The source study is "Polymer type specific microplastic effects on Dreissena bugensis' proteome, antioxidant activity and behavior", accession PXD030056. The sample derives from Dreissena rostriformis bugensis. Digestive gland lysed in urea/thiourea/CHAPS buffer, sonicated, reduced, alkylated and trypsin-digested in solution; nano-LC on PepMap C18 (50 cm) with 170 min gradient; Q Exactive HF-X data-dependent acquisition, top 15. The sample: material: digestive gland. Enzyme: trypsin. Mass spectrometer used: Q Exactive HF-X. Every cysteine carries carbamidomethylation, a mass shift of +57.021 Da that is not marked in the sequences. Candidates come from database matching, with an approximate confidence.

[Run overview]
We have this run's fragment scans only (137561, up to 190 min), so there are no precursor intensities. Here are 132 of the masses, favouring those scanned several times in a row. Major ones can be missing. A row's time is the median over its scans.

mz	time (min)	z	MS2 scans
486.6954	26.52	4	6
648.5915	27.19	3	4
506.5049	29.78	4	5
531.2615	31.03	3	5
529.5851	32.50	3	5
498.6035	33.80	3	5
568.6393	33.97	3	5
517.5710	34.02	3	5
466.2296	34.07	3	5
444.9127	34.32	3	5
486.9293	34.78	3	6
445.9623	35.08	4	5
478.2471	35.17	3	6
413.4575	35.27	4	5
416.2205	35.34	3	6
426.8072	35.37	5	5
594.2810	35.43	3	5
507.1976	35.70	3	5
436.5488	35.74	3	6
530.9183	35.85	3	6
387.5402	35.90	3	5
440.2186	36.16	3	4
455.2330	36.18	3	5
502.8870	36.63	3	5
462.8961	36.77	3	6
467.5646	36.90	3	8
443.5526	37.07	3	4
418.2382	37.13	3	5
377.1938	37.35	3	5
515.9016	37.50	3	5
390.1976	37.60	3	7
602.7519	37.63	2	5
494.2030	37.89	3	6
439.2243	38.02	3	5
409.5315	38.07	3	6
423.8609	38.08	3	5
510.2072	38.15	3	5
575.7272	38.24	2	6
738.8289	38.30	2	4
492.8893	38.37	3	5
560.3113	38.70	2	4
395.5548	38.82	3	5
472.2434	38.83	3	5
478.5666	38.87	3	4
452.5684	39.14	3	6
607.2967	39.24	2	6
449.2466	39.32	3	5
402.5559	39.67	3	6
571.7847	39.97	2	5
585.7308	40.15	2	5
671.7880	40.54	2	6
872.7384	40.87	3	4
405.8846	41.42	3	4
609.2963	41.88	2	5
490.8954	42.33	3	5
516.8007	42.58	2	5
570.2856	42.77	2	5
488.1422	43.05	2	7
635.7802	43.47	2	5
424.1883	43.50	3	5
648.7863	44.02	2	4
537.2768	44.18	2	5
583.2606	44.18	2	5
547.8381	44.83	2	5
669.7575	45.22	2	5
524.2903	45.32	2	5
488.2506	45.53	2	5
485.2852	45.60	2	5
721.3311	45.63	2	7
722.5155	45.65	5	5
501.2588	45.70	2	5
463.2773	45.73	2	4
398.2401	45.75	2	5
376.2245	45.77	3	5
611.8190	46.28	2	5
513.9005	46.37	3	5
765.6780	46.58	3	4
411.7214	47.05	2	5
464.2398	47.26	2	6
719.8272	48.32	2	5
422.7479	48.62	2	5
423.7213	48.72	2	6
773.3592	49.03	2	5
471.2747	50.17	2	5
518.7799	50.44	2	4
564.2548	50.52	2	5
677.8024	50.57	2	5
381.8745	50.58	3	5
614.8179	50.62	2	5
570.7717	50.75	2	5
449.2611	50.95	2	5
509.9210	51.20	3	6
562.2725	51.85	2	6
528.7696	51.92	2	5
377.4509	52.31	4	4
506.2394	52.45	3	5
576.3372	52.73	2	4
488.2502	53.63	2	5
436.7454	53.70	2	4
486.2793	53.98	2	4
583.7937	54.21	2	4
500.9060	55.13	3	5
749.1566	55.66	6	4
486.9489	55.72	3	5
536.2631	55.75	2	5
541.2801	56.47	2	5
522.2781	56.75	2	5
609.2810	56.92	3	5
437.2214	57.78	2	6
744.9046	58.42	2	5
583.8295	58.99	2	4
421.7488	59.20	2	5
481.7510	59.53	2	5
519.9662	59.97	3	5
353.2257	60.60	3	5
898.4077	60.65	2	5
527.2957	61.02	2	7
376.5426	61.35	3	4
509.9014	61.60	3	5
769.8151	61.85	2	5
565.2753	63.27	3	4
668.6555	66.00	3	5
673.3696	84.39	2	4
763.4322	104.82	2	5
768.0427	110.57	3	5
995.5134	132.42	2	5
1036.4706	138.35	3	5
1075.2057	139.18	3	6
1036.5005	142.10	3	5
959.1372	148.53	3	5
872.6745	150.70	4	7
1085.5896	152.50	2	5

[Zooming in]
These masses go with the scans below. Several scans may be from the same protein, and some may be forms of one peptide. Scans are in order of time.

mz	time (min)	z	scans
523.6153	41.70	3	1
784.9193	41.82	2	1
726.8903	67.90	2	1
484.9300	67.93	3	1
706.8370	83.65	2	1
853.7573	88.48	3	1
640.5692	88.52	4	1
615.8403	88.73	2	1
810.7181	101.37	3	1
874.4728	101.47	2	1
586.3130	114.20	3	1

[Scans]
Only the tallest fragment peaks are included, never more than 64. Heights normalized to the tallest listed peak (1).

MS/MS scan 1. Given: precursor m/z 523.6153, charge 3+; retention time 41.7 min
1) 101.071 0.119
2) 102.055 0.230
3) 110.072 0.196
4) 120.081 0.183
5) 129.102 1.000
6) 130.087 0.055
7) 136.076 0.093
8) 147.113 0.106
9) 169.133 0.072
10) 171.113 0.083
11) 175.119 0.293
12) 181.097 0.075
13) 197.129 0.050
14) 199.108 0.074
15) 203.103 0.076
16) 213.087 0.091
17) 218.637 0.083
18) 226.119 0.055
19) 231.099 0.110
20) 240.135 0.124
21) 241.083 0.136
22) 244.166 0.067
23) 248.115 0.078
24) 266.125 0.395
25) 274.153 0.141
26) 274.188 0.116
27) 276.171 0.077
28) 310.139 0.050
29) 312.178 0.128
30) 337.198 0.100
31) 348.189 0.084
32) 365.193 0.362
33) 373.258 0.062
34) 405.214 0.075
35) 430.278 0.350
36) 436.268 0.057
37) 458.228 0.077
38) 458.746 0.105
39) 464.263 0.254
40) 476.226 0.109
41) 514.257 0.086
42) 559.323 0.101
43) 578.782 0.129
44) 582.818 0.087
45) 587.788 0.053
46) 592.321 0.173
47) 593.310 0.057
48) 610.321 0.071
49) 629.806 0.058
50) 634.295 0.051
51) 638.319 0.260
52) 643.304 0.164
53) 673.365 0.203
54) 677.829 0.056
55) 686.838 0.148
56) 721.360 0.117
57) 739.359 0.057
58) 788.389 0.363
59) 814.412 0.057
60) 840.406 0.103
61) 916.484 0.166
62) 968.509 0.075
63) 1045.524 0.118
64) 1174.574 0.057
Matches: {"FKEPVKTEYVSNK": "90%"}
Interpreted peaks:
1) 101.071 0.119 "unknown"
2) 102.055 0.230 "imm E"
3) 110.072 0.196 "unknown"
4) 120.081 0.183 "imm F"
5) 129.102 1.000 "y(1)-H2O"
6) 130.087 0.055 "y(1)-NH3"
7) 136.076 0.093 "imm Y"
8) 147.113 0.106 "y(1)"
9) 169.133 0.072 "unknown"
10) 171.113 0.083 "unknown"
11) 175.119 0.293 "unknown"
12) 181.097 0.075 "unknown"
13) 197.129 0.050 "unknown"
14) 199.108 0.074 "unknown"
15) 203.103 0.076 "unknown"
16) 213.087 0.091 "unknown"
17) 218.637 0.083 "unknown"
18) 226.119 0.055 "unknown"
19) 231.099 0.110 "unknown"
20) 240.135 0.124 "unknown"
21) 241.083 0.136 "unknown"
22) 244.166 0.067 "unknown"
23) 248.115 0.078 "unknown"
24) 266.125 0.395 "unknown"
25) 274.153 0.141 "unknown"
26) 274.188 0.116 "unknown"
27) 276.171 0.077 "b(2)"
28) 310.139 0.050 "unknown"
29) 312.178 0.128 "unknown"
30) 337.198 0.100 "unknown"
31) 348.189 0.084 "y(3)"
32) 365.193 0.362 "unknown"
33) 373.258 0.062 "unknown"
34) 405.214 0.075 "b(3)"
35) 430.278 0.350 "unknown"
36) 436.268 0.057 "unknown"
37) 458.228 0.077 "unknown"
38) 458.746 0.105 "unknown"
39) 464.263 0.254 "unknown"
40) 476.226 0.109 "unknown"
41) 514.257 0.086 "unknown"
42) 559.323 0.101 "unknown"
43) 578.782 0.129 "unknown"
44) 582.818 0.087 "y(10)²⁺"
45) 587.788 0.053 "unknown"
46) 592.321 0.173 "unknown"
47) 593.310 0.057 "unknown"
48) 610.321 0.071 "y(5)"
49) 629.806 0.058 "unknown"
50) 634.295 0.051 "unknown"
51) 638.319 0.260 "unknown"
52) 643.304 0.164 "unknown"
53) 673.365 0.203 "unknown"
54) 677.829 0.056 "unknown"
55) 686.838 0.148 "unknown"
56) 721.360 0.117 "y(6)-H2O"
57) 739.359 0.057 "y(6)"
58) 788.389 0.363 "unknown"
59) 814.412 0.057 "unknown"
60) 840.406 0.103 "y(7)"
61) 916.484 0.166 "unknown"
62) 968.509 0.075 "y(8)"
63) 1045.524 0.118 "unknown"
64) 1174.574 0.057 "unknown"

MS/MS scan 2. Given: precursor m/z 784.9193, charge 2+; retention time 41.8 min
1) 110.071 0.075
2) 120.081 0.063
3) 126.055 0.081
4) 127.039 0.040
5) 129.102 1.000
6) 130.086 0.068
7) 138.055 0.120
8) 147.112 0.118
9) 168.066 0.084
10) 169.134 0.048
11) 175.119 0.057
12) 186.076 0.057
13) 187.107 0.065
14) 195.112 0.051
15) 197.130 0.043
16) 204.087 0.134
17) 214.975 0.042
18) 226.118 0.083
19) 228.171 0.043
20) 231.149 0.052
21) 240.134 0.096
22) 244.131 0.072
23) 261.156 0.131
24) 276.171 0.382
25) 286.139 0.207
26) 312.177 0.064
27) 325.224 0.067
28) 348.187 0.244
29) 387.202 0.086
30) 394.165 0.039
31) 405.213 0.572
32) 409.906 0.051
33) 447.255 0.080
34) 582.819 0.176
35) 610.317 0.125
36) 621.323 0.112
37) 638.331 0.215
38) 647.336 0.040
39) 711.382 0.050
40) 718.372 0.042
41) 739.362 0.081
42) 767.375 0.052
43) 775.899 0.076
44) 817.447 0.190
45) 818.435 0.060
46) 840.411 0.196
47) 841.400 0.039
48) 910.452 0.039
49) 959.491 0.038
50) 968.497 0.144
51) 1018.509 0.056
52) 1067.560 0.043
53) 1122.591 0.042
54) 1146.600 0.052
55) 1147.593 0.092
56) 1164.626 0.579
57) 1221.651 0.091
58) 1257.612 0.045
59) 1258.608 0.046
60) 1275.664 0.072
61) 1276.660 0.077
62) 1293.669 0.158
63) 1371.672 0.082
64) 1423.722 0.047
The same neutral mass as scan 1, in a different charge state and at about the same time. Recurring here: that scan's b(3), y(1), y(3), y(5), y(6), y(7), y(8) and y(10)²⁺.
Matches: {"FKEPVKTEYVSNK": "99%"}
Interpreted peaks:
1) 110.071 0.075 "unknown"
2) 120.081 0.063 "imm F"
3) 126.055 0.081 "unknown"
4) 127.039 0.040 "unknown"
5) 129.102 1.000 "y(1)-H2O"
6) 130.086 0.068 "y(1)-NH3"
7) 138.055 0.120 "unknown"
8) 147.112 0.118 "y(1)"
9) 168.066 0.084 "unknown"
10) 169.134 0.048 "PV-CO internal"
11) 175.119 0.057 "unknown"
12) 186.076 0.057 "unknown"
13) 187.107 0.065 "VS internal"
14) 195.112 0.051 "unknown"
15) 197.130 0.043 "PV internal"
16) 204.087 0.134 "unknown"
17) 214.975 0.042 "unknown"
18) 226.118 0.083 "unknown"
19) 228.171 0.043 "VK internal"
20) 231.149 0.052 "unknown"
21) 240.134 0.096 "unknown"
22) 244.131 0.072 "y(2)-NH3"
23) 261.156 0.131 "y(2)"
24) 276.171 0.382 "b(2)"
25) 286.139 0.207 "unknown"
26) 312.177 0.064 "unknown"
27) 325.224 0.067 "PVK internal"
28) 348.187 0.244 "y(3)"
29) 387.202 0.086 "b(3)-H2O"
30) 394.165 0.039 "unknown"
31) 405.213 0.572 "b(3)"
32) 409.906 0.051 "unknown"
33) 447.255 0.080 "y(4)"
34) 582.819 0.176 "y(10)²⁺"
35) 610.317 0.125 "y(5)"
36) 621.323 0.112 "unknown"
37) 638.331 0.215 "y(11)-H2O²⁺"
38) 647.336 0.040 "y(11)²⁺"
39) 711.382 0.050 "y(12)²⁺"
40) 718.372 0.042 "PVKTEY internal"
41) 739.362 0.081 "y(6)"
42) 767.375 0.052 "unknown"
43) 775.899 0.076 "unknown"
44) 817.447 0.190 "unknown"
45) 818.435 0.060 "unknown"
46) 840.411 0.196 "y(7)"
47) 841.400 0.039 "unknown"
48) 910.452 0.039 "unknown"
49) 959.491 0.038 "unknown"
50) 968.497 0.144 "y(8)"
51) 1018.509 0.056 "unknown"
52) 1067.560 0.043 "y(9)"
53) 1122.591 0.042 "b(9)"
54) 1146.600 0.052 "unknown"
55) 1147.593 0.092 "y(10)-NH3"
56) 1164.626 0.579 "y(10)"
57) 1221.651 0.091 "b(10)"
58) 1257.612 0.045 "unknown"
59) 1258.608 0.046 "unknown"
60) 1275.664 0.072 "y(11)-H2O"
61) 1276.660 0.077 "y(11)-H2O 13C"
62) 1293.669 0.158 "y(11)"
63) 1371.672 0.082 "unknown"
64) 1423.722 0.047 "unknown"

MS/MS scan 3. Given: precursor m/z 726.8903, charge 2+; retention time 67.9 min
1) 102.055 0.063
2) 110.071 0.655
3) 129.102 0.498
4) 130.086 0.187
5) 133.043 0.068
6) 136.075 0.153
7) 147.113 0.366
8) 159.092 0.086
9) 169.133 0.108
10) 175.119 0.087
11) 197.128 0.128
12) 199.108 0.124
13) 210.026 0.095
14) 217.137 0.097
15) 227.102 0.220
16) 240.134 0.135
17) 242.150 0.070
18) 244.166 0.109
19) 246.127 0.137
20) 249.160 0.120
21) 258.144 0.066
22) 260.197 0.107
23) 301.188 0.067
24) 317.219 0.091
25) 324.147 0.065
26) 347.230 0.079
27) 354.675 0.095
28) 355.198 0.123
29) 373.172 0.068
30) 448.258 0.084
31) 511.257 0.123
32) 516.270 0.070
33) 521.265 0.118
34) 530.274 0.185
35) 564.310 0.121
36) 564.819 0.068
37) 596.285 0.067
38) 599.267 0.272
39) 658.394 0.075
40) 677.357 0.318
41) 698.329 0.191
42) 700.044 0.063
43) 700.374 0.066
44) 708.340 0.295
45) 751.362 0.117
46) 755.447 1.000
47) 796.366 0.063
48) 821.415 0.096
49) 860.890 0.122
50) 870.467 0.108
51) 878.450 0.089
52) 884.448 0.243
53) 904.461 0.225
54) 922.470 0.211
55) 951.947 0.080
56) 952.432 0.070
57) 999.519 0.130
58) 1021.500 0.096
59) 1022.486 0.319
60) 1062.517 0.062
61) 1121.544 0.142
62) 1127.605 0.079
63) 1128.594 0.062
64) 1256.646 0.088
Matches: {"VPEKEDPPLMGLK": "99%"}
Interpreted peaks:
1) 102.055 0.063 "imm E"
2) 110.071 0.655 "unknown"
3) 129.102 0.498 "y(1)-H2O"
4) 130.086 0.187 "y(1)-NH3"
5) 133.043 0.068 "unknown"
6) 136.075 0.153 "unknown"
7) 147.113 0.366 "y(1)"
8) 159.092 0.086 "unknown"
9) 169.133 0.108 "a(2)"
10) 175.119 0.087 "unknown"
11) 197.128 0.128 "b(2)"
12) 199.108 0.124 "unknown"
13) 210.026 0.095 "unknown"
14) 217.137 0.097 "unknown"
15) 227.102 0.220 "unknown"
16) 240.134 0.135 "unknown"
17) 242.150 0.070 "unknown"
18) 244.166 0.109 "unknown"
19) 246.127 0.137 "unknown"
20) 249.160 0.120 "unknown"
21) 258.144 0.066 "unknown"
22) 260.197 0.107 "y(2)"
23) 301.188 0.067 "unknown"
24) 317.219 0.091 "y(3)"
25) 324.147 0.065 "unknown"
26) 347.230 0.079 "unknown"
27) 354.675 0.095 "unknown"
28) 355.198 0.123 "PEK internal"
29) 373.172 0.068 "KED internal"
30) 448.258 0.084 "y(4)"
31) 511.257 0.123 "unknown"
32) 516.270 0.070 "unknown"
33) 521.265 0.118 "unknown"
34) 530.274 0.185 "unknown"
35) 564.310 0.121 "y(10)²⁺"
36) 564.819 0.068 "unknown"
37) 596.285 0.067 "unknown"
38) 599.267 0.272 "PEKED internal"
39) 658.394 0.075 "y(6)"
40) 677.357 0.318 "y(12)²⁺"
41) 698.329 0.191 "b(6)"
42) 700.044 0.063 "unknown"
43) 700.374 0.066 "unknown"
44) 708.340 0.295 "unknown"
45) 751.362 0.117 "unknown"
46) 755.447 1.000 "y(7)"
47) 796.366 0.063 "unknown"
48) 821.415 0.096 "unknown"
49) 860.890 0.122 "unknown"
50) 870.467 0.108 "y(8)"
51) 878.450 0.089 "unknown"
52) 884.448 0.243 "unknown"
53) 904.461 0.225 "unknown"
54) 922.470 0.211 "unknown"
55) 951.947 0.080 "unknown"
56) 952.432 0.070 "unknown"
57) 999.519 0.130 "y(9)"
58) 1021.500 0.096 "unknown"
59) 1022.486 0.319 "unknown"
60) 1062.517 0.062 "unknown"
61) 1121.544 0.142 "unknown"
62) 1127.605 0.079 "y(10)"
63) 1128.594 0.062 "unknown"
64) 1256.646 0.088 "y(11)"
Probably mixed in: HREAVDITHVGSECELSLK (3+), giving y(3) 347.23, b(6) 708.34, b(8) 922.47, y(9) 1022.49, y(10) 1121.54

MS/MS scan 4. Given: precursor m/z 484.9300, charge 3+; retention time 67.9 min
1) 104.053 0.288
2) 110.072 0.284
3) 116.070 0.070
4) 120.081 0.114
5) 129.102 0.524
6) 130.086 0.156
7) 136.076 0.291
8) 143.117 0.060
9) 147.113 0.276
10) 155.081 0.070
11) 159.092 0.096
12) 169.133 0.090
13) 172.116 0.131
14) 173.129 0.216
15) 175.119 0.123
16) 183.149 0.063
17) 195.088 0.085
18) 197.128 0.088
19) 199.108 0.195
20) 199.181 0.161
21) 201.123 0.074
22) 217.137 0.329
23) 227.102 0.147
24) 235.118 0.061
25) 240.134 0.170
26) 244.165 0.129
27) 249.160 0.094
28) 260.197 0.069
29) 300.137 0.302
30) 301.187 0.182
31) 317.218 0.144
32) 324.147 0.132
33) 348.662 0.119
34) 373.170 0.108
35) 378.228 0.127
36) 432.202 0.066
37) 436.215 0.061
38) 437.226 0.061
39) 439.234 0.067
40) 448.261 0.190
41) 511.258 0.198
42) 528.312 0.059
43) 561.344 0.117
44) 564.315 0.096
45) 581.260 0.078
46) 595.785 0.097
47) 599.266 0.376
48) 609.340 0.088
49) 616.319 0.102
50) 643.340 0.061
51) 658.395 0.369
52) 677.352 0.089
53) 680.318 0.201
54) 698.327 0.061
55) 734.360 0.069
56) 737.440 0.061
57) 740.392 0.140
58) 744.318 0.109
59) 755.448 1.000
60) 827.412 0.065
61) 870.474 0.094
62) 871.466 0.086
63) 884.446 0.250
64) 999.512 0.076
Same neutral mass as scan 3, at another charge and at about the same time. Shared peaks include that scan's y(3), y(4), y(6), y(7), y(8), y(9), y(10)²⁺ and y(12)²⁺.
Matches: {"VPEKEDPPLMGLK": "99%"}
Interpreted peaks:
1) 104.053 0.288 "imm M"
2) 110.072 0.284 "unknown"
3) 116.070 0.070 "unknown"
4) 120.081 0.114 "unknown"
5) 129.102 0.524 "y(1)-H2O"
6) 130.086 0.156 "y(1)-NH3"
7) 136.076 0.291 "unknown"
8) 143.117 0.060 "unknown"
9) 147.113 0.276 "y(1)"
10) 155.081 0.070 "unknown"
11) 159.092 0.096 "unknown"
12) 169.133 0.090 "a(2)"
13) 172.116 0.131 "unknown"
14) 173.129 0.216 "unknown"
15) 175.119 0.123 "unknown"
16) 183.149 0.063 "unknown"
17) 195.088 0.085 "unknown"
18) 197.128 0.088 "b(2)"
19) 199.108 0.195 "unknown"
20) 199.181 0.161 "unknown"
21) 201.123 0.074 "unknown"
22) 217.137 0.329 "unknown"
23) 227.102 0.147 "unknown"
24) 235.118 0.061 "unknown"
25) 240.134 0.170 "unknown"
26) 244.165 0.129 "unknown"
27) 249.160 0.094 "unknown"
28) 260.197 0.069 "y(2)"
29) 300.137 0.302 "unknown"
30) 301.187 0.182 "unknown"
31) 317.218 0.144 "y(3)"
32) 324.147 0.132 "unknown"
33) 348.662 0.119 "unknown"
34) 373.170 0.108 "KED internal"
35) 378.228 0.127 "y(7)²⁺"
36) 432.202 0.066 "unknown"
37) 436.215 0.061 "unknown"
38) 437.226 0.061 "unknown"
39) 439.234 0.067 "PPLM internal"
40) 448.261 0.190 "y(4)"
41) 511.258 0.198 "unknown"
42) 528.312 0.059 "unknown"
43) 561.344 0.117 "y(5)"
44) 564.315 0.096 "y(10)²⁺"
45) 581.260 0.078 "unknown"
46) 595.785 0.097 "unknown"
47) 599.266 0.376 "PEKED internal"
48) 609.340 0.088 "PPLMGL internal"
49) 616.319 0.102 "unknown"
50) 643.340 0.061 "unknown"
51) 658.395 0.369 "y(6)"
52) 677.352 0.089 "y(12)²⁺"
53) 680.318 0.201 "b(6)-H2O"
54) 698.327 0.061 "b(6)"
55) 734.360 0.069 "unknown"
56) 737.440 0.061 "unknown"
57) 740.392 0.140 "unknown"
58) 744.318 0.109 "unknown"
59) 755.448 1.000 "y(7)"
60) 827.412 0.065 "unknown"
61) 870.474 0.094 "y(8)"
62) 871.466 0.086 "unknown"
63) 884.446 0.250 "unknown"
64) 999.512 0.076 "y(9)"

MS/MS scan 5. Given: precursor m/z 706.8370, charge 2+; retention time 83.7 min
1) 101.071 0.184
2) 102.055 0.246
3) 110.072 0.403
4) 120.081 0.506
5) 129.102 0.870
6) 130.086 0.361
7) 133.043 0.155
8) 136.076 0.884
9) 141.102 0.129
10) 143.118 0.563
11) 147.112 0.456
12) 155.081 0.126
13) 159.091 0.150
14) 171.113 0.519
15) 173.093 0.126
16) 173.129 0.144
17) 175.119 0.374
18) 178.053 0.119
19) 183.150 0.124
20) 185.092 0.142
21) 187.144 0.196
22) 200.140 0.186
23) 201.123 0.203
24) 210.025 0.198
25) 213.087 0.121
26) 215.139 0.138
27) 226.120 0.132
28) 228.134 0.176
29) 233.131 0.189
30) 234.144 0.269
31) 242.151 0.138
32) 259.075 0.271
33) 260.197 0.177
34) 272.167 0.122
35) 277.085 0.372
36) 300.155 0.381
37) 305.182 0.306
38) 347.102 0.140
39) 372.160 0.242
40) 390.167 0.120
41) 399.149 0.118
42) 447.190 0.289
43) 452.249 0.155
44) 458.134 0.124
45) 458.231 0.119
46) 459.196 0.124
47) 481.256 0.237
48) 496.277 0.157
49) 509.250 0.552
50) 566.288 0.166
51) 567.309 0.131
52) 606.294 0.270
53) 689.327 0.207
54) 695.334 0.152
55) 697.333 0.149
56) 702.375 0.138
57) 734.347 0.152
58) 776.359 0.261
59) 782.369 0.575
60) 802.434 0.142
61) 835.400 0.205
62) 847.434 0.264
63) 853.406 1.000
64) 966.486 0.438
Matches: {"GLEM[Oxidation]IASENFASK": "99%"}
Interpreted peaks:
1) 101.071 0.184 "unknown"
2) 102.055 0.246 "imm E"
3) 110.072 0.403 "unknown"
4) 120.081 0.506 "imm F"
5) 129.102 0.870 "y(1)-H2O"
6) 130.086 0.361 "y(1)-NH3"
7) 133.043 0.155 "unknown"
8) 136.076 0.884 "unknown"
9) 141.102 0.129 "unknown"
10) 143.118 0.563 "a(2)"
11) 147.112 0.456 "y(1)"
12) 155.081 0.126 "unknown"
13) 159.091 0.150 "unknown"
14) 171.113 0.519 "b(2)"
15) 173.093 0.126 "unknown"
16) 173.129 0.144 "unknown"
17) 175.119 0.374 "unknown"
18) 178.053 0.119 "unknown"
19) 183.150 0.124 "unknown"
20) 185.092 0.142 "unknown"
21) 187.144 0.196 "unknown"
22) 200.140 0.186 "unknown"
23) 201.123 0.203 "unknown"
24) 210.025 0.198 "unknown"
25) 213.087 0.121 "unknown"
26) 215.139 0.138 "unknown"
27) 226.120 0.132 "unknown"
28) 228.134 0.176 "unknown"
29) 233.131 0.189 "unknown"
30) 234.144 0.269 "y(2)"
31) 242.151 0.138 "unknown"
32) 259.075 0.271 "unknown"
33) 260.197 0.177 "unknown"
34) 272.167 0.122 "unknown"
35) 277.085 0.372 "unknown"
36) 300.155 0.381 "b(3)"
37) 305.182 0.306 "y(3)"
38) 347.102 0.140 "unknown"
39) 372.160 0.242 "LEM[Oxidation]-H2O internal"
40) 390.167 0.120 "LEM[Oxidation] internal"
41) 399.149 0.118 "unknown"
42) 447.190 0.289 "b(4)"
43) 452.249 0.155 "y(4)"
44) 458.134 0.124 "unknown"
45) 458.231 0.119 "unknown"
46) 459.196 0.124 "unknown"
47) 481.256 0.237 "unknown"
48) 496.277 0.157 "b(5)-CH4SO"
49) 509.250 0.552 "unknown"
50) 566.288 0.166 "y(5)"
51) 567.309 0.131 "b(6)-CH4SO"
52) 606.294 0.270 "unknown"
53) 689.327 0.207 "unknown"
54) 695.334 0.152 "y(6)"
55) 697.333 0.149 "unknown"
56) 702.375 0.138 "unknown"
57) 734.347 0.152 "unknown"
58) 776.359 0.261 "unknown"
59) 782.369 0.575 "y(7)"
60) 802.434 0.142 "unknown"
61) 835.400 0.205 "y(8)-H2O"
62) 847.434 0.264 "unknown"
63) 853.406 1.000 "y(8)"
64) 966.486 0.438 "y(9)"

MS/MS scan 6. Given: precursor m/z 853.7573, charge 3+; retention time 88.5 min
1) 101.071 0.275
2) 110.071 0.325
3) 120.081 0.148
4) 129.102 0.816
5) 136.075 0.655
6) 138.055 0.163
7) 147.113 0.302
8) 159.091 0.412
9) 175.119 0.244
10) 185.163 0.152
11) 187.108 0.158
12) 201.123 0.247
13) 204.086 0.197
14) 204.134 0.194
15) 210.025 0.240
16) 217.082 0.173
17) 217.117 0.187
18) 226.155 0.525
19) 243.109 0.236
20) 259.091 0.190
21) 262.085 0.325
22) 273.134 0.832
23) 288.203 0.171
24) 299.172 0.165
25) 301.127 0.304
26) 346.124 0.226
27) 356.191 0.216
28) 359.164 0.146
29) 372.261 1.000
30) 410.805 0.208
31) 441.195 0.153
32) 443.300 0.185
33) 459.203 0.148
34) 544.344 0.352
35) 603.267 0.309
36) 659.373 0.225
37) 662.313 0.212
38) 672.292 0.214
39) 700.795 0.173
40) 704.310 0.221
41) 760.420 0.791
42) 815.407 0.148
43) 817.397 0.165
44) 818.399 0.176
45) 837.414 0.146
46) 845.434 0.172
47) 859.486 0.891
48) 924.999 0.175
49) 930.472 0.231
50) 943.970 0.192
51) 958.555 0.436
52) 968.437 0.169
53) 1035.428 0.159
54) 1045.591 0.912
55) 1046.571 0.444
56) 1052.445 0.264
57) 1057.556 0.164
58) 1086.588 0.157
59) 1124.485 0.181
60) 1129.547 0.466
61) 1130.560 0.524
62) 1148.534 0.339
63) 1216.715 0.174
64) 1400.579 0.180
Matches: {"NWEEIHDQYQGLSVVTDTAPKK with an M+1 precursor": "99%"}
Interpreted peaks:
1) 101.071 0.275 "imm Q"
2) 110.071 0.325 "imm H"
3) 120.081 0.148 "unknown"
4) 129.102 0.816 "y(1)-H2O"
5) 136.075 0.655 "imm Y"
6) 138.055 0.163 "unknown"
7) 147.113 0.302 "y(1)"
8) 159.091 0.412 "imm W"
9) 175.119 0.244 "unknown"
10) 185.163 0.152 "unknown"
11) 187.108 0.158 "SV internal"
12) 201.123 0.247 "LS internal"
13) 204.086 0.197 "unknown"
14) 204.134 0.194 "unknown"
15) 210.025 0.240 "unknown"
16) 217.082 0.173 "TD internal"
17) 217.117 0.187 "unknown"
18) 226.155 0.525 "PK internal"
19) 243.109 0.236 "unknown"
20) 259.091 0.190 "EE internal"
21) 262.085 0.325 "unknown"
22) 273.134 0.832 "a(2)"
23) 288.203 0.171 "unknown"
24) 299.172 0.165 "QGL internal"
25) 301.127 0.304 "b(2)"
26) 346.124 0.226 "unknown"
27) 356.191 0.216 "unknown"
28) 359.164 0.146 "unknown"
29) 372.261 1.000 "y(3)"
30) 410.805 0.208 "unknown"
31) 441.195 0.153 "unknown"
32) 443.300 0.185 "y(4)"
33) 459.203 0.148 "unknown"
34) 544.344 0.352 "y(5)"
35) 603.267 0.309 "unknown"
36) 659.373 0.225 "y(6)"
37) 662.313 0.212 "unknown"
38) 672.292 0.214 "b(5)"
39) 700.795 0.173 "b(11)²⁺"
40) 704.310 0.221 "unknown"
41) 760.420 0.791 "y(7)"
42) 815.407 0.148 "y(21)³⁺"
43) 817.397 0.165 "unknown"
44) 818.399 0.176 "unknown"
45) 837.414 0.146 "unknown"
46) 845.434 0.172 "unknown"
47) 859.486 0.891 "y(8)"
48) 924.999 0.175 "unknown"
49) 930.472 0.231 "unknown"
50) 943.970 0.192 "y(17)²⁺"
51) 958.555 0.436 "y(9)"
52) 968.437 0.169 "unknown"
53) 1035.428 0.159 "b(8)-NH3"
54) 1045.591 0.912 "y(10)"
55) 1046.571 0.444 "unknown"
56) 1052.445 0.264 "b(8)"
57) 1057.556 0.164 "unknown"
58) 1086.588 0.157 "unknown"
59) 1124.485 0.181 "unknown"
60) 1129.547 0.466 "y(20)²⁺"
61) 1130.560 0.524 "unknown"
62) 1148.534 0.339 "unknown"
63) 1216.715 0.174 "unknown"
64) 1400.579 0.180 "b(11)"

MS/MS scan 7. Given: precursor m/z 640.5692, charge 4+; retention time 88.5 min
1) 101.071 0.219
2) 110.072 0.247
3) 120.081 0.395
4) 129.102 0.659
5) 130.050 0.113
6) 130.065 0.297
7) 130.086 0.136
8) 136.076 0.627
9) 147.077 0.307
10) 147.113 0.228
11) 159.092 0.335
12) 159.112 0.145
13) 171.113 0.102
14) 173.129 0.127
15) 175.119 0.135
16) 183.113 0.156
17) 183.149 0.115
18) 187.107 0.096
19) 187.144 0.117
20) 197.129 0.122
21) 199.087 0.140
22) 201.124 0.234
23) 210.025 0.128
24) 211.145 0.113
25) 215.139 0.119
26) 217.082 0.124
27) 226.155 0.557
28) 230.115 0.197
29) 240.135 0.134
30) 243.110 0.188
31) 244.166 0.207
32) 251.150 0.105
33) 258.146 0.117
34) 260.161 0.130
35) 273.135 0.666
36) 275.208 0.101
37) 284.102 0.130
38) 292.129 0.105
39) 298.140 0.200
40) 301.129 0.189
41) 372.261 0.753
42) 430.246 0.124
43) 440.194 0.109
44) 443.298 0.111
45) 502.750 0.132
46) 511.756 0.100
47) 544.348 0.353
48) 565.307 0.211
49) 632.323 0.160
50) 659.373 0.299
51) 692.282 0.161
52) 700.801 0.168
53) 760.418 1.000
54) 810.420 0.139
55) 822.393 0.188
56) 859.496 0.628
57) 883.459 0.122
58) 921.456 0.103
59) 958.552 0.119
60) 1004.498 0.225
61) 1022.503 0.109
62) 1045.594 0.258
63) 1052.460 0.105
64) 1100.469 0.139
Matches: {"NWEEIHDQYQGLSVVTDTAPKK with an M+1 precursor": "99%"}
Interpreted peaks:
1) 101.071 0.219 "imm Q"
2) 110.072 0.247 "imm H"
3) 120.081 0.395 "unknown"
4) 129.102 0.659 "y(1)-H2O"
5) 130.050 0.113 "unknown"
6) 130.065 0.297 "unknown"
7) 130.086 0.136 "y(1)-NH3"
8) 136.076 0.627 "imm Y"
9) 147.077 0.307 "unknown"
10) 147.113 0.228 "y(1)"
11) 159.092 0.335 "imm W"
12) 159.112 0.145 "SV-CO internal"
13) 171.113 0.102 "GL internal"
14) 173.129 0.127 "LS-CO internal"
15) 175.119 0.135 "unknown"
16) 183.113 0.156 "LS-H2O internal"
17) 183.149 0.115 "unknown"
18) 187.107 0.096 "SV internal"
19) 187.144 0.117 "unknown"
20) 197.129 0.122 "unknown"
21) 199.087 0.140 "unknown"
22) 201.124 0.234 "LS internal"
23) 210.025 0.128 "unknown"
24) 211.145 0.113 "unknown"
25) 215.139 0.119 "unknown"
26) 217.082 0.124 "TD internal"
27) 226.155 0.557 "PK internal"
28) 230.115 0.197 "unknown"
29) 240.135 0.134 "GLS-H2O internal"
30) 243.110 0.188 "unknown"
31) 244.166 0.207 "unknown"
32) 251.150 0.105 "IH internal"
33) 258.146 0.117 "GLS internal"
34) 260.161 0.130 "unknown"
35) 273.135 0.666 "a(2)"
36) 275.208 0.101 "y(2)"
37) 284.102 0.130 "b(2)-NH3"
38) 292.129 0.105 "QY internal"
39) 298.140 0.200 "unknown"
40) 301.129 0.189 "b(2)"
41) 372.261 0.753 "y(3)"
42) 430.246 0.124 "y(8)²⁺"
43) 440.194 0.109 "unknown"
44) 443.298 0.111 "y(4)"
45) 502.750 0.132 "unknown"
46) 511.756 0.100 "unknown"
47) 544.348 0.353 "y(5)"
48) 565.307 0.211 "unknown"
49) 632.323 0.160 "unknown"
50) 659.373 0.299 "y(6)"
51) 692.282 0.161 "b(11)-NH3²⁺"
52) 700.801 0.168 "b(11)²⁺"
53) 760.418 1.000 "y(7)"
54) 810.420 0.139 "unknown"
55) 822.393 0.188 "unknown"
56) 859.496 0.628 "y(8)"
57) 883.459 0.122 "unknown"
58) 921.456 0.103 "unknown"
59) 958.552 0.119 "y(9)"
60) 1004.498 0.225 "unknown"
61) 1022.503 0.109 "unknown"
62) 1045.594 0.258 "y(10)"
63) 1052.460 0.105 "b(8)"
64) 1100.469 0.139 "unknown"

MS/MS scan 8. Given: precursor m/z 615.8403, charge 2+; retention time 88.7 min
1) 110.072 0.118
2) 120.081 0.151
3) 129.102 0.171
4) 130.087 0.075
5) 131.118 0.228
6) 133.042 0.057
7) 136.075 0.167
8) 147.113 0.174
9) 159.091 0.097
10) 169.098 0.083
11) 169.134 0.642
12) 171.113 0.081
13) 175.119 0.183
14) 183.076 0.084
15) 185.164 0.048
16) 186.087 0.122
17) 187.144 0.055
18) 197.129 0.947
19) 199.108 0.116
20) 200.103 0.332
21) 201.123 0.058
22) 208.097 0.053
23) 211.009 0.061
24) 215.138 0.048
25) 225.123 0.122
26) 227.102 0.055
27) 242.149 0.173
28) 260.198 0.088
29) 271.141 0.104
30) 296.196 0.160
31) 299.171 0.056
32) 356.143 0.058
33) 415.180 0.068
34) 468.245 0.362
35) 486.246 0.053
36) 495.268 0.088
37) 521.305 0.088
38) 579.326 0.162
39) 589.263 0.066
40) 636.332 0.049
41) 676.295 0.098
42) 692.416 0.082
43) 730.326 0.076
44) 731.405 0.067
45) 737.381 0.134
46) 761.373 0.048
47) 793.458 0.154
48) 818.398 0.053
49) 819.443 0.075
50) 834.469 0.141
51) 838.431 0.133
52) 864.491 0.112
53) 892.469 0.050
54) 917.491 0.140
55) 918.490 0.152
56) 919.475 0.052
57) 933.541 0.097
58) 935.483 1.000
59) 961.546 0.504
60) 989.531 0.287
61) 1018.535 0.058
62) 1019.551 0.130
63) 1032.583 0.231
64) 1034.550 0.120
Matches: {"VPVPTTDNFLK": "99%"}
Interpreted peaks:
1) 110.072 0.118 "unknown"
2) 120.081 0.151 "imm F"
3) 129.102 0.171 "y(1)-H2O"
4) 130.087 0.075 "y(1)-NH3"
5) 131.118 0.228 "unknown"
6) 133.042 0.057 "unknown"
7) 136.075 0.167 "unknown"
8) 147.113 0.174 "y(1)"
9) 159.091 0.097 "unknown"
10) 169.098 0.083 "unknown"
11) 169.134 0.642 "a(2)"
12) 171.113 0.081 "PT-CO internal"
13) 175.119 0.183 "unknown"
14) 183.076 0.084 "unknown"
15) 185.164 0.048 "unknown"
16) 186.087 0.122 "unknown"
17) 187.144 0.055 "unknown"
18) 197.129 0.947 "b(2)"
19) 199.108 0.116 "PT internal"
20) 200.103 0.332 "unknown"
21) 201.123 0.058 "unknown"
22) 208.097 0.053 "unknown"
23) 211.009 0.061 "unknown"
24) 215.138 0.048 "unknown"
25) 225.123 0.122 "unknown"
26) 227.102 0.055 "unknown"
27) 242.149 0.173 "unknown"
28) 260.198 0.088 "y(2)"
29) 271.141 0.104 "unknown"
30) 296.196 0.160 "b(3)"
31) 299.171 0.056 "unknown"
32) 356.143 0.058 "unknown"
33) 415.180 0.068 "PTTD internal"
34) 468.245 0.362 "y(8)²⁺"
35) 486.246 0.053 "unknown"
36) 495.268 0.088 "unknown"
37) 521.305 0.088 "y(4)"
38) 579.326 0.162 "unknown"
39) 589.263 0.066 "unknown"
40) 636.332 0.049 "y(5)"
41) 676.295 0.098 "PTTDNF internal"
42) 692.416 0.082 "unknown"
43) 730.326 0.076 "unknown"
44) 731.405 0.067 "unknown"
45) 737.381 0.134 "y(6)"
46) 761.373 0.048 "unknown"
47) 793.458 0.154 "unknown"
48) 818.398 0.053 "unknown"
49) 819.443 0.075 "unknown"
50) 834.469 0.141 "unknown"
51) 838.431 0.133 "y(7)"
52) 864.491 0.112 "unknown"
53) 892.469 0.050 "unknown"
54) 917.491 0.140 "unknown"
55) 918.490 0.152 "unknown"
56) 919.475 0.052 "unknown"
57) 933.541 0.097 "unknown"
58) 935.483 1.000 "y(8)"
59) 961.546 0.504 "unknown"
60) 989.531 0.287 "unknown"
61) 1018.535 0.058 "unknown"
62) 1019.551 0.130 "unknown"
63) 1032.583 0.231 "unknown"
64) 1034.550 0.120 "y(9)"

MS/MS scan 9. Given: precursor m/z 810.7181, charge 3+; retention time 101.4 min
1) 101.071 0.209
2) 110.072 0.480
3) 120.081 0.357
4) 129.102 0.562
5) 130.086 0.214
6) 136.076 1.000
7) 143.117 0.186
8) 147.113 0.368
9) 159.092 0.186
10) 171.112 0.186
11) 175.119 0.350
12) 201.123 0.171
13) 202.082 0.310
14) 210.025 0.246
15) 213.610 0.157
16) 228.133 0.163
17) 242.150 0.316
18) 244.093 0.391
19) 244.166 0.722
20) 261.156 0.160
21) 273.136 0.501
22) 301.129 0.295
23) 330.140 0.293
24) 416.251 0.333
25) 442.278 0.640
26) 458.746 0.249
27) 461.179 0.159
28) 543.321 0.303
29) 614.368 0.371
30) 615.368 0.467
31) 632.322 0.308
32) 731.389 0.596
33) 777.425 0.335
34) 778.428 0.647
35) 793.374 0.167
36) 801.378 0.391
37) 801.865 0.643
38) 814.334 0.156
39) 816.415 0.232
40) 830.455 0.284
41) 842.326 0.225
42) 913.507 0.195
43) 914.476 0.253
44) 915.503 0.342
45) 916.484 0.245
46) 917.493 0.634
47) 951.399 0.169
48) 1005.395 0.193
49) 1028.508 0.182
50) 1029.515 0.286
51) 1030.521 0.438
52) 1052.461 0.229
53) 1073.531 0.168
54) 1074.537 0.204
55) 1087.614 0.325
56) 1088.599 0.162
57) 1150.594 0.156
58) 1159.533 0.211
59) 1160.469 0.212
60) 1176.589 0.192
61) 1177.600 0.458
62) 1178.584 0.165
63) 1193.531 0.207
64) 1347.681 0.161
Matches: {"NWEEIHDQYQGLSVVTDTAPK": "90%"}
Interpreted peaks:
1) 101.071 0.209 "imm Q"
2) 110.072 0.480 "imm H"
3) 120.081 0.357 "unknown"
4) 129.102 0.562 "y(1)-H2O"
5) 130.086 0.214 "y(1)-NH3"
6) 136.076 1.000 "imm Y"
7) 143.117 0.186 "unknown"
8) 147.113 0.368 "y(1)"
9) 159.092 0.186 "imm W"
10) 171.112 0.186 "unknown"
11) 175.119 0.350 "unknown"
12) 201.123 0.171 "unknown"
13) 202.082 0.310 "unknown"
14) 210.025 0.246 "unknown"
15) 213.610 0.157 "unknown"
16) 228.133 0.163 "unknown"
17) 242.150 0.316 "unknown"
18) 244.093 0.391 "unknown"
19) 244.166 0.722 "y(2)"
20) 261.156 0.160 "unknown"
21) 273.136 0.501 "a(2)"
22) 301.129 0.295 "b(2)"
23) 330.140 0.293 "unknown"
24) 416.251 0.333 "y(4)"
25) 442.278 0.640 "unknown"
26) 458.746 0.249 "unknown"
27) 461.179 0.159 "unknown"
28) 543.321 0.303 "unknown"
29) 614.368 0.371 "unknown"
30) 615.368 0.467 "unknown"
31) 632.322 0.308 "y(6)"
32) 731.389 0.596 "y(7)"
33) 777.425 0.335 "unknown"
34) 778.428 0.647 "unknown"
35) 793.374 0.167 "unknown"
36) 801.378 0.391 "unknown"
37) 801.865 0.643 "unknown"
38) 814.334 0.156 "unknown"
39) 816.415 0.232 "unknown"
40) 830.455 0.284 "y(8)"
41) 842.326 0.225 "unknown"
42) 913.507 0.195 "unknown"
43) 914.476 0.253 "unknown"
44) 915.503 0.342 "unknown"
45) 916.484 0.245 "unknown"
46) 917.493 0.634 "y(9)"
47) 951.399 0.169 "unknown"
48) 1005.395 0.193 "unknown"
49) 1028.508 0.182 "unknown"
50) 1029.515 0.286 "unknown"
51) 1030.521 0.438 "unknown"
52) 1052.461 0.229 "b(8)"
53) 1073.531 0.168 "unknown"
54) 1074.537 0.204 "unknown"
55) 1087.614 0.325 "y(11)"
56) 1088.599 0.162 "unknown"
57) 1150.594 0.156 "unknown"
58) 1159.533 0.211 "unknown"
59) 1160.469 0.212 "unknown"
60) 1176.589 0.192 "unknown"
61) 1177.600 0.458 "unknown"
62) 1178.584 0.165 "unknown"
63) 1193.531 0.207 "unknown"
64) 1347.681 0.161 "unknown"

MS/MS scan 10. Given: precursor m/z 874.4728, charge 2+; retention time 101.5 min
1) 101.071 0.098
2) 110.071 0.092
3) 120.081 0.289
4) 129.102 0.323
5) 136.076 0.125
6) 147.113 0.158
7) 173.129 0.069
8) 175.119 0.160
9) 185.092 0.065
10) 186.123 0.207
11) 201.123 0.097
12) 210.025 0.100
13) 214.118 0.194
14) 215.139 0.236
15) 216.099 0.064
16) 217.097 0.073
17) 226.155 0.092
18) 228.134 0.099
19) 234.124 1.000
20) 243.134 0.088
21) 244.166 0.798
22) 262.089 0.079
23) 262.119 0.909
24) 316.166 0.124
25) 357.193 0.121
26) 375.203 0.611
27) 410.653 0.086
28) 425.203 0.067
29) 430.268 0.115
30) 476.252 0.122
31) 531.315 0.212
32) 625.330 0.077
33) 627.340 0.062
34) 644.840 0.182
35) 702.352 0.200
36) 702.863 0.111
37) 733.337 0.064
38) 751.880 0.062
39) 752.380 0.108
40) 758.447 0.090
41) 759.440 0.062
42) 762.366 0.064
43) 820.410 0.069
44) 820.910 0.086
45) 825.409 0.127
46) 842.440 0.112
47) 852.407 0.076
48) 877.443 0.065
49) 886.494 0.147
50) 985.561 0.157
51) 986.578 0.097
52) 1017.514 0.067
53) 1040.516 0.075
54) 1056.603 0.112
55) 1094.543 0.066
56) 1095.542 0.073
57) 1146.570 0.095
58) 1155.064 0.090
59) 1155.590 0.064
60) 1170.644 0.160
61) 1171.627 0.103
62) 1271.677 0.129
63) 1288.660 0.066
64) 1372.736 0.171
Matches: {"NFLTTNAVQNITSVPK with an M+1 precursor": "99%"}
Interpreted peaks:
1) 101.071 0.098 "imm Q"
2) 110.071 0.092 "unknown"
3) 120.081 0.289 "imm F"
4) 129.102 0.323 "y(1)-H2O"
5) 136.076 0.125 "unknown"
6) 147.113 0.158 "y(1)"
7) 173.129 0.069 "unknown"
8) 175.119 0.160 "unknown"
9) 185.092 0.065 "unknown"
10) 186.123 0.207 "unknown"
11) 201.123 0.097 "unknown"
12) 210.025 0.100 "unknown"
13) 214.118 0.194 "unknown"
14) 215.139 0.236 "LT internal"
15) 216.099 0.064 "TN internal"
16) 217.097 0.073 "unknown"
17) 226.155 0.092 "y(2)-H2O"
18) 228.134 0.099 "VQ internal"
19) 234.124 1.000 "a(2)"
20) 243.134 0.088 "unknown"
21) 244.166 0.798 "y(2)"
22) 262.089 0.079 "unknown"
23) 262.119 0.909 "b(2)"
24) 316.166 0.124 "unknown"
25) 357.193 0.121 "b(3)-H2O"
26) 375.203 0.611 "b(3)"
27) 410.653 0.086 "unknown"
28) 425.203 0.067 "unknown"
29) 430.268 0.115 "y(4)"
30) 476.252 0.122 "b(4)"
31) 531.315 0.212 "y(5)"
32) 625.330 0.077 "unknown"
33) 627.340 0.062 "y(12)-H2O²⁺"
34) 644.840 0.182 "unknown"
35) 702.352 0.200 "unknown"
36) 702.863 0.111 "unknown"
37) 733.337 0.064 "unknown"
38) 751.880 0.062 "unknown"
39) 752.380 0.108 "unknown"
40) 758.447 0.090 "y(7)"
41) 759.440 0.062 "unknown"
42) 762.366 0.064 "b(7)"
43) 820.410 0.069 "unknown"
44) 820.910 0.086 "unknown"
45) 825.409 0.127 "unknown"
46) 842.440 0.112 "unknown"
47) 852.407 0.076 "unknown"
48) 877.443 0.065 "unknown"
49) 886.494 0.147 "y(8)"
50) 985.561 0.157 "y(9)"
51) 986.578 0.097 "unknown"
52) 1017.514 0.067 "unknown"
53) 1040.516 0.075 "unknown"
54) 1056.603 0.112 "y(10)"
55) 1094.543 0.066 "unknown"
56) 1095.542 0.073 "unknown"
57) 1146.570 0.095 "unknown"
58) 1155.064 0.090 "unknown"
59) 1155.590 0.064 "unknown"
60) 1170.644 0.160 "y(11)"
61) 1171.627 0.103 "unknown"
62) 1271.677 0.129 "y(12)"
63) 1288.660 0.066 "unknown"
64) 1372.736 0.171 "y(13)"

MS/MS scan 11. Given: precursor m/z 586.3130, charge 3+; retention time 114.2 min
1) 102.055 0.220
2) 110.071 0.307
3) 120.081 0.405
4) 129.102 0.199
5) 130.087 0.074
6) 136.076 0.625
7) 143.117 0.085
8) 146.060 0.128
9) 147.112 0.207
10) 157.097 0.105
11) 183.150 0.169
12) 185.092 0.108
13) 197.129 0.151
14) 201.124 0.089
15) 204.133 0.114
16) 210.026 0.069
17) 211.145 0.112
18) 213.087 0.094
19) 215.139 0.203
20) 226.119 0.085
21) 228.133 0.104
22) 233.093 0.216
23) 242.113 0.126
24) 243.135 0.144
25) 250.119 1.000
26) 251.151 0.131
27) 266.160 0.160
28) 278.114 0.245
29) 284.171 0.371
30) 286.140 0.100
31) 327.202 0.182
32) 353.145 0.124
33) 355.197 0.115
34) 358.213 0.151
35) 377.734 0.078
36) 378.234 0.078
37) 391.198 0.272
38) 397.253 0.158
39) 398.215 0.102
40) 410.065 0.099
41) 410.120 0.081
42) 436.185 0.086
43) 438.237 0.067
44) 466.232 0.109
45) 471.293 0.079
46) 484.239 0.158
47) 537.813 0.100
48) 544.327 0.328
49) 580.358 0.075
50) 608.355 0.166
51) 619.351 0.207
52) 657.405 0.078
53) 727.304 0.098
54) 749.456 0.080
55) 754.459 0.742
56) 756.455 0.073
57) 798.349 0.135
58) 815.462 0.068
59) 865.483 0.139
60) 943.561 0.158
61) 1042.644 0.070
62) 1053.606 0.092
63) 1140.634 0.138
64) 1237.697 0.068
Matches: not identified

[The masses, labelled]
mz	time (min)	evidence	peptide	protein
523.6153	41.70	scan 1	FKEPVKTEYVSNK	Enkurin domain-containing protein (A0A9D4KIG6)
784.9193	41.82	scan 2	FKEPVKTEYVSNK	Enkurin domain-containing protein (A0A9D4KIG6)
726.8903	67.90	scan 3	VPEKEDPPLMGLK	Enkurin domain-containing protein (A0A9D4KIG6)
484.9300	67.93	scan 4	VPEKEDPPLMGLK	Enkurin domain-containing protein (A0A9D4KIG6)
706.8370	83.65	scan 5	GLEM[Oxidation]IASENFASK	Serine hydroxymethyltransferase (A0A9D4RE75)
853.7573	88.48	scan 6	NWEEIHDQYQGLSVVTDTAPKK with an M+1 precursor	Enkurin domain-containing protein (A0A9D4KIG6)
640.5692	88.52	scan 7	NWEEIHDQYQGLSVVTDTAPKK with an M+1 precursor	Enkurin domain-containing protein (A0A9D4KIG6)
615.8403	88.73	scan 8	VPVPTTDNFLK	Enkurin domain-containing protein (A0A9D4KIG6)
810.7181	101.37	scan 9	NWEEIHDQYQGLSVVTDTAPK	Enkurin domain-containing protein (A0A9D4KIG6)
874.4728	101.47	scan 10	NFLTTNAVQNITSVPK with an M+1 precursor	Enkurin domain-containing protein (A0A9D4KIG6)
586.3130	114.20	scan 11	unknown	-

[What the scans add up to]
- Scans 1, 2, 3, 4, 6, 7, 8, 9 and 10: 6 peptides of Enkurin domain-containing protein (DPMN_113723, A0A9D4KIG6, Dreissena polymorpha). These scans cover residues 28-40, 51-61, 87-99, 103-118 and 202-223 of its 253 residues.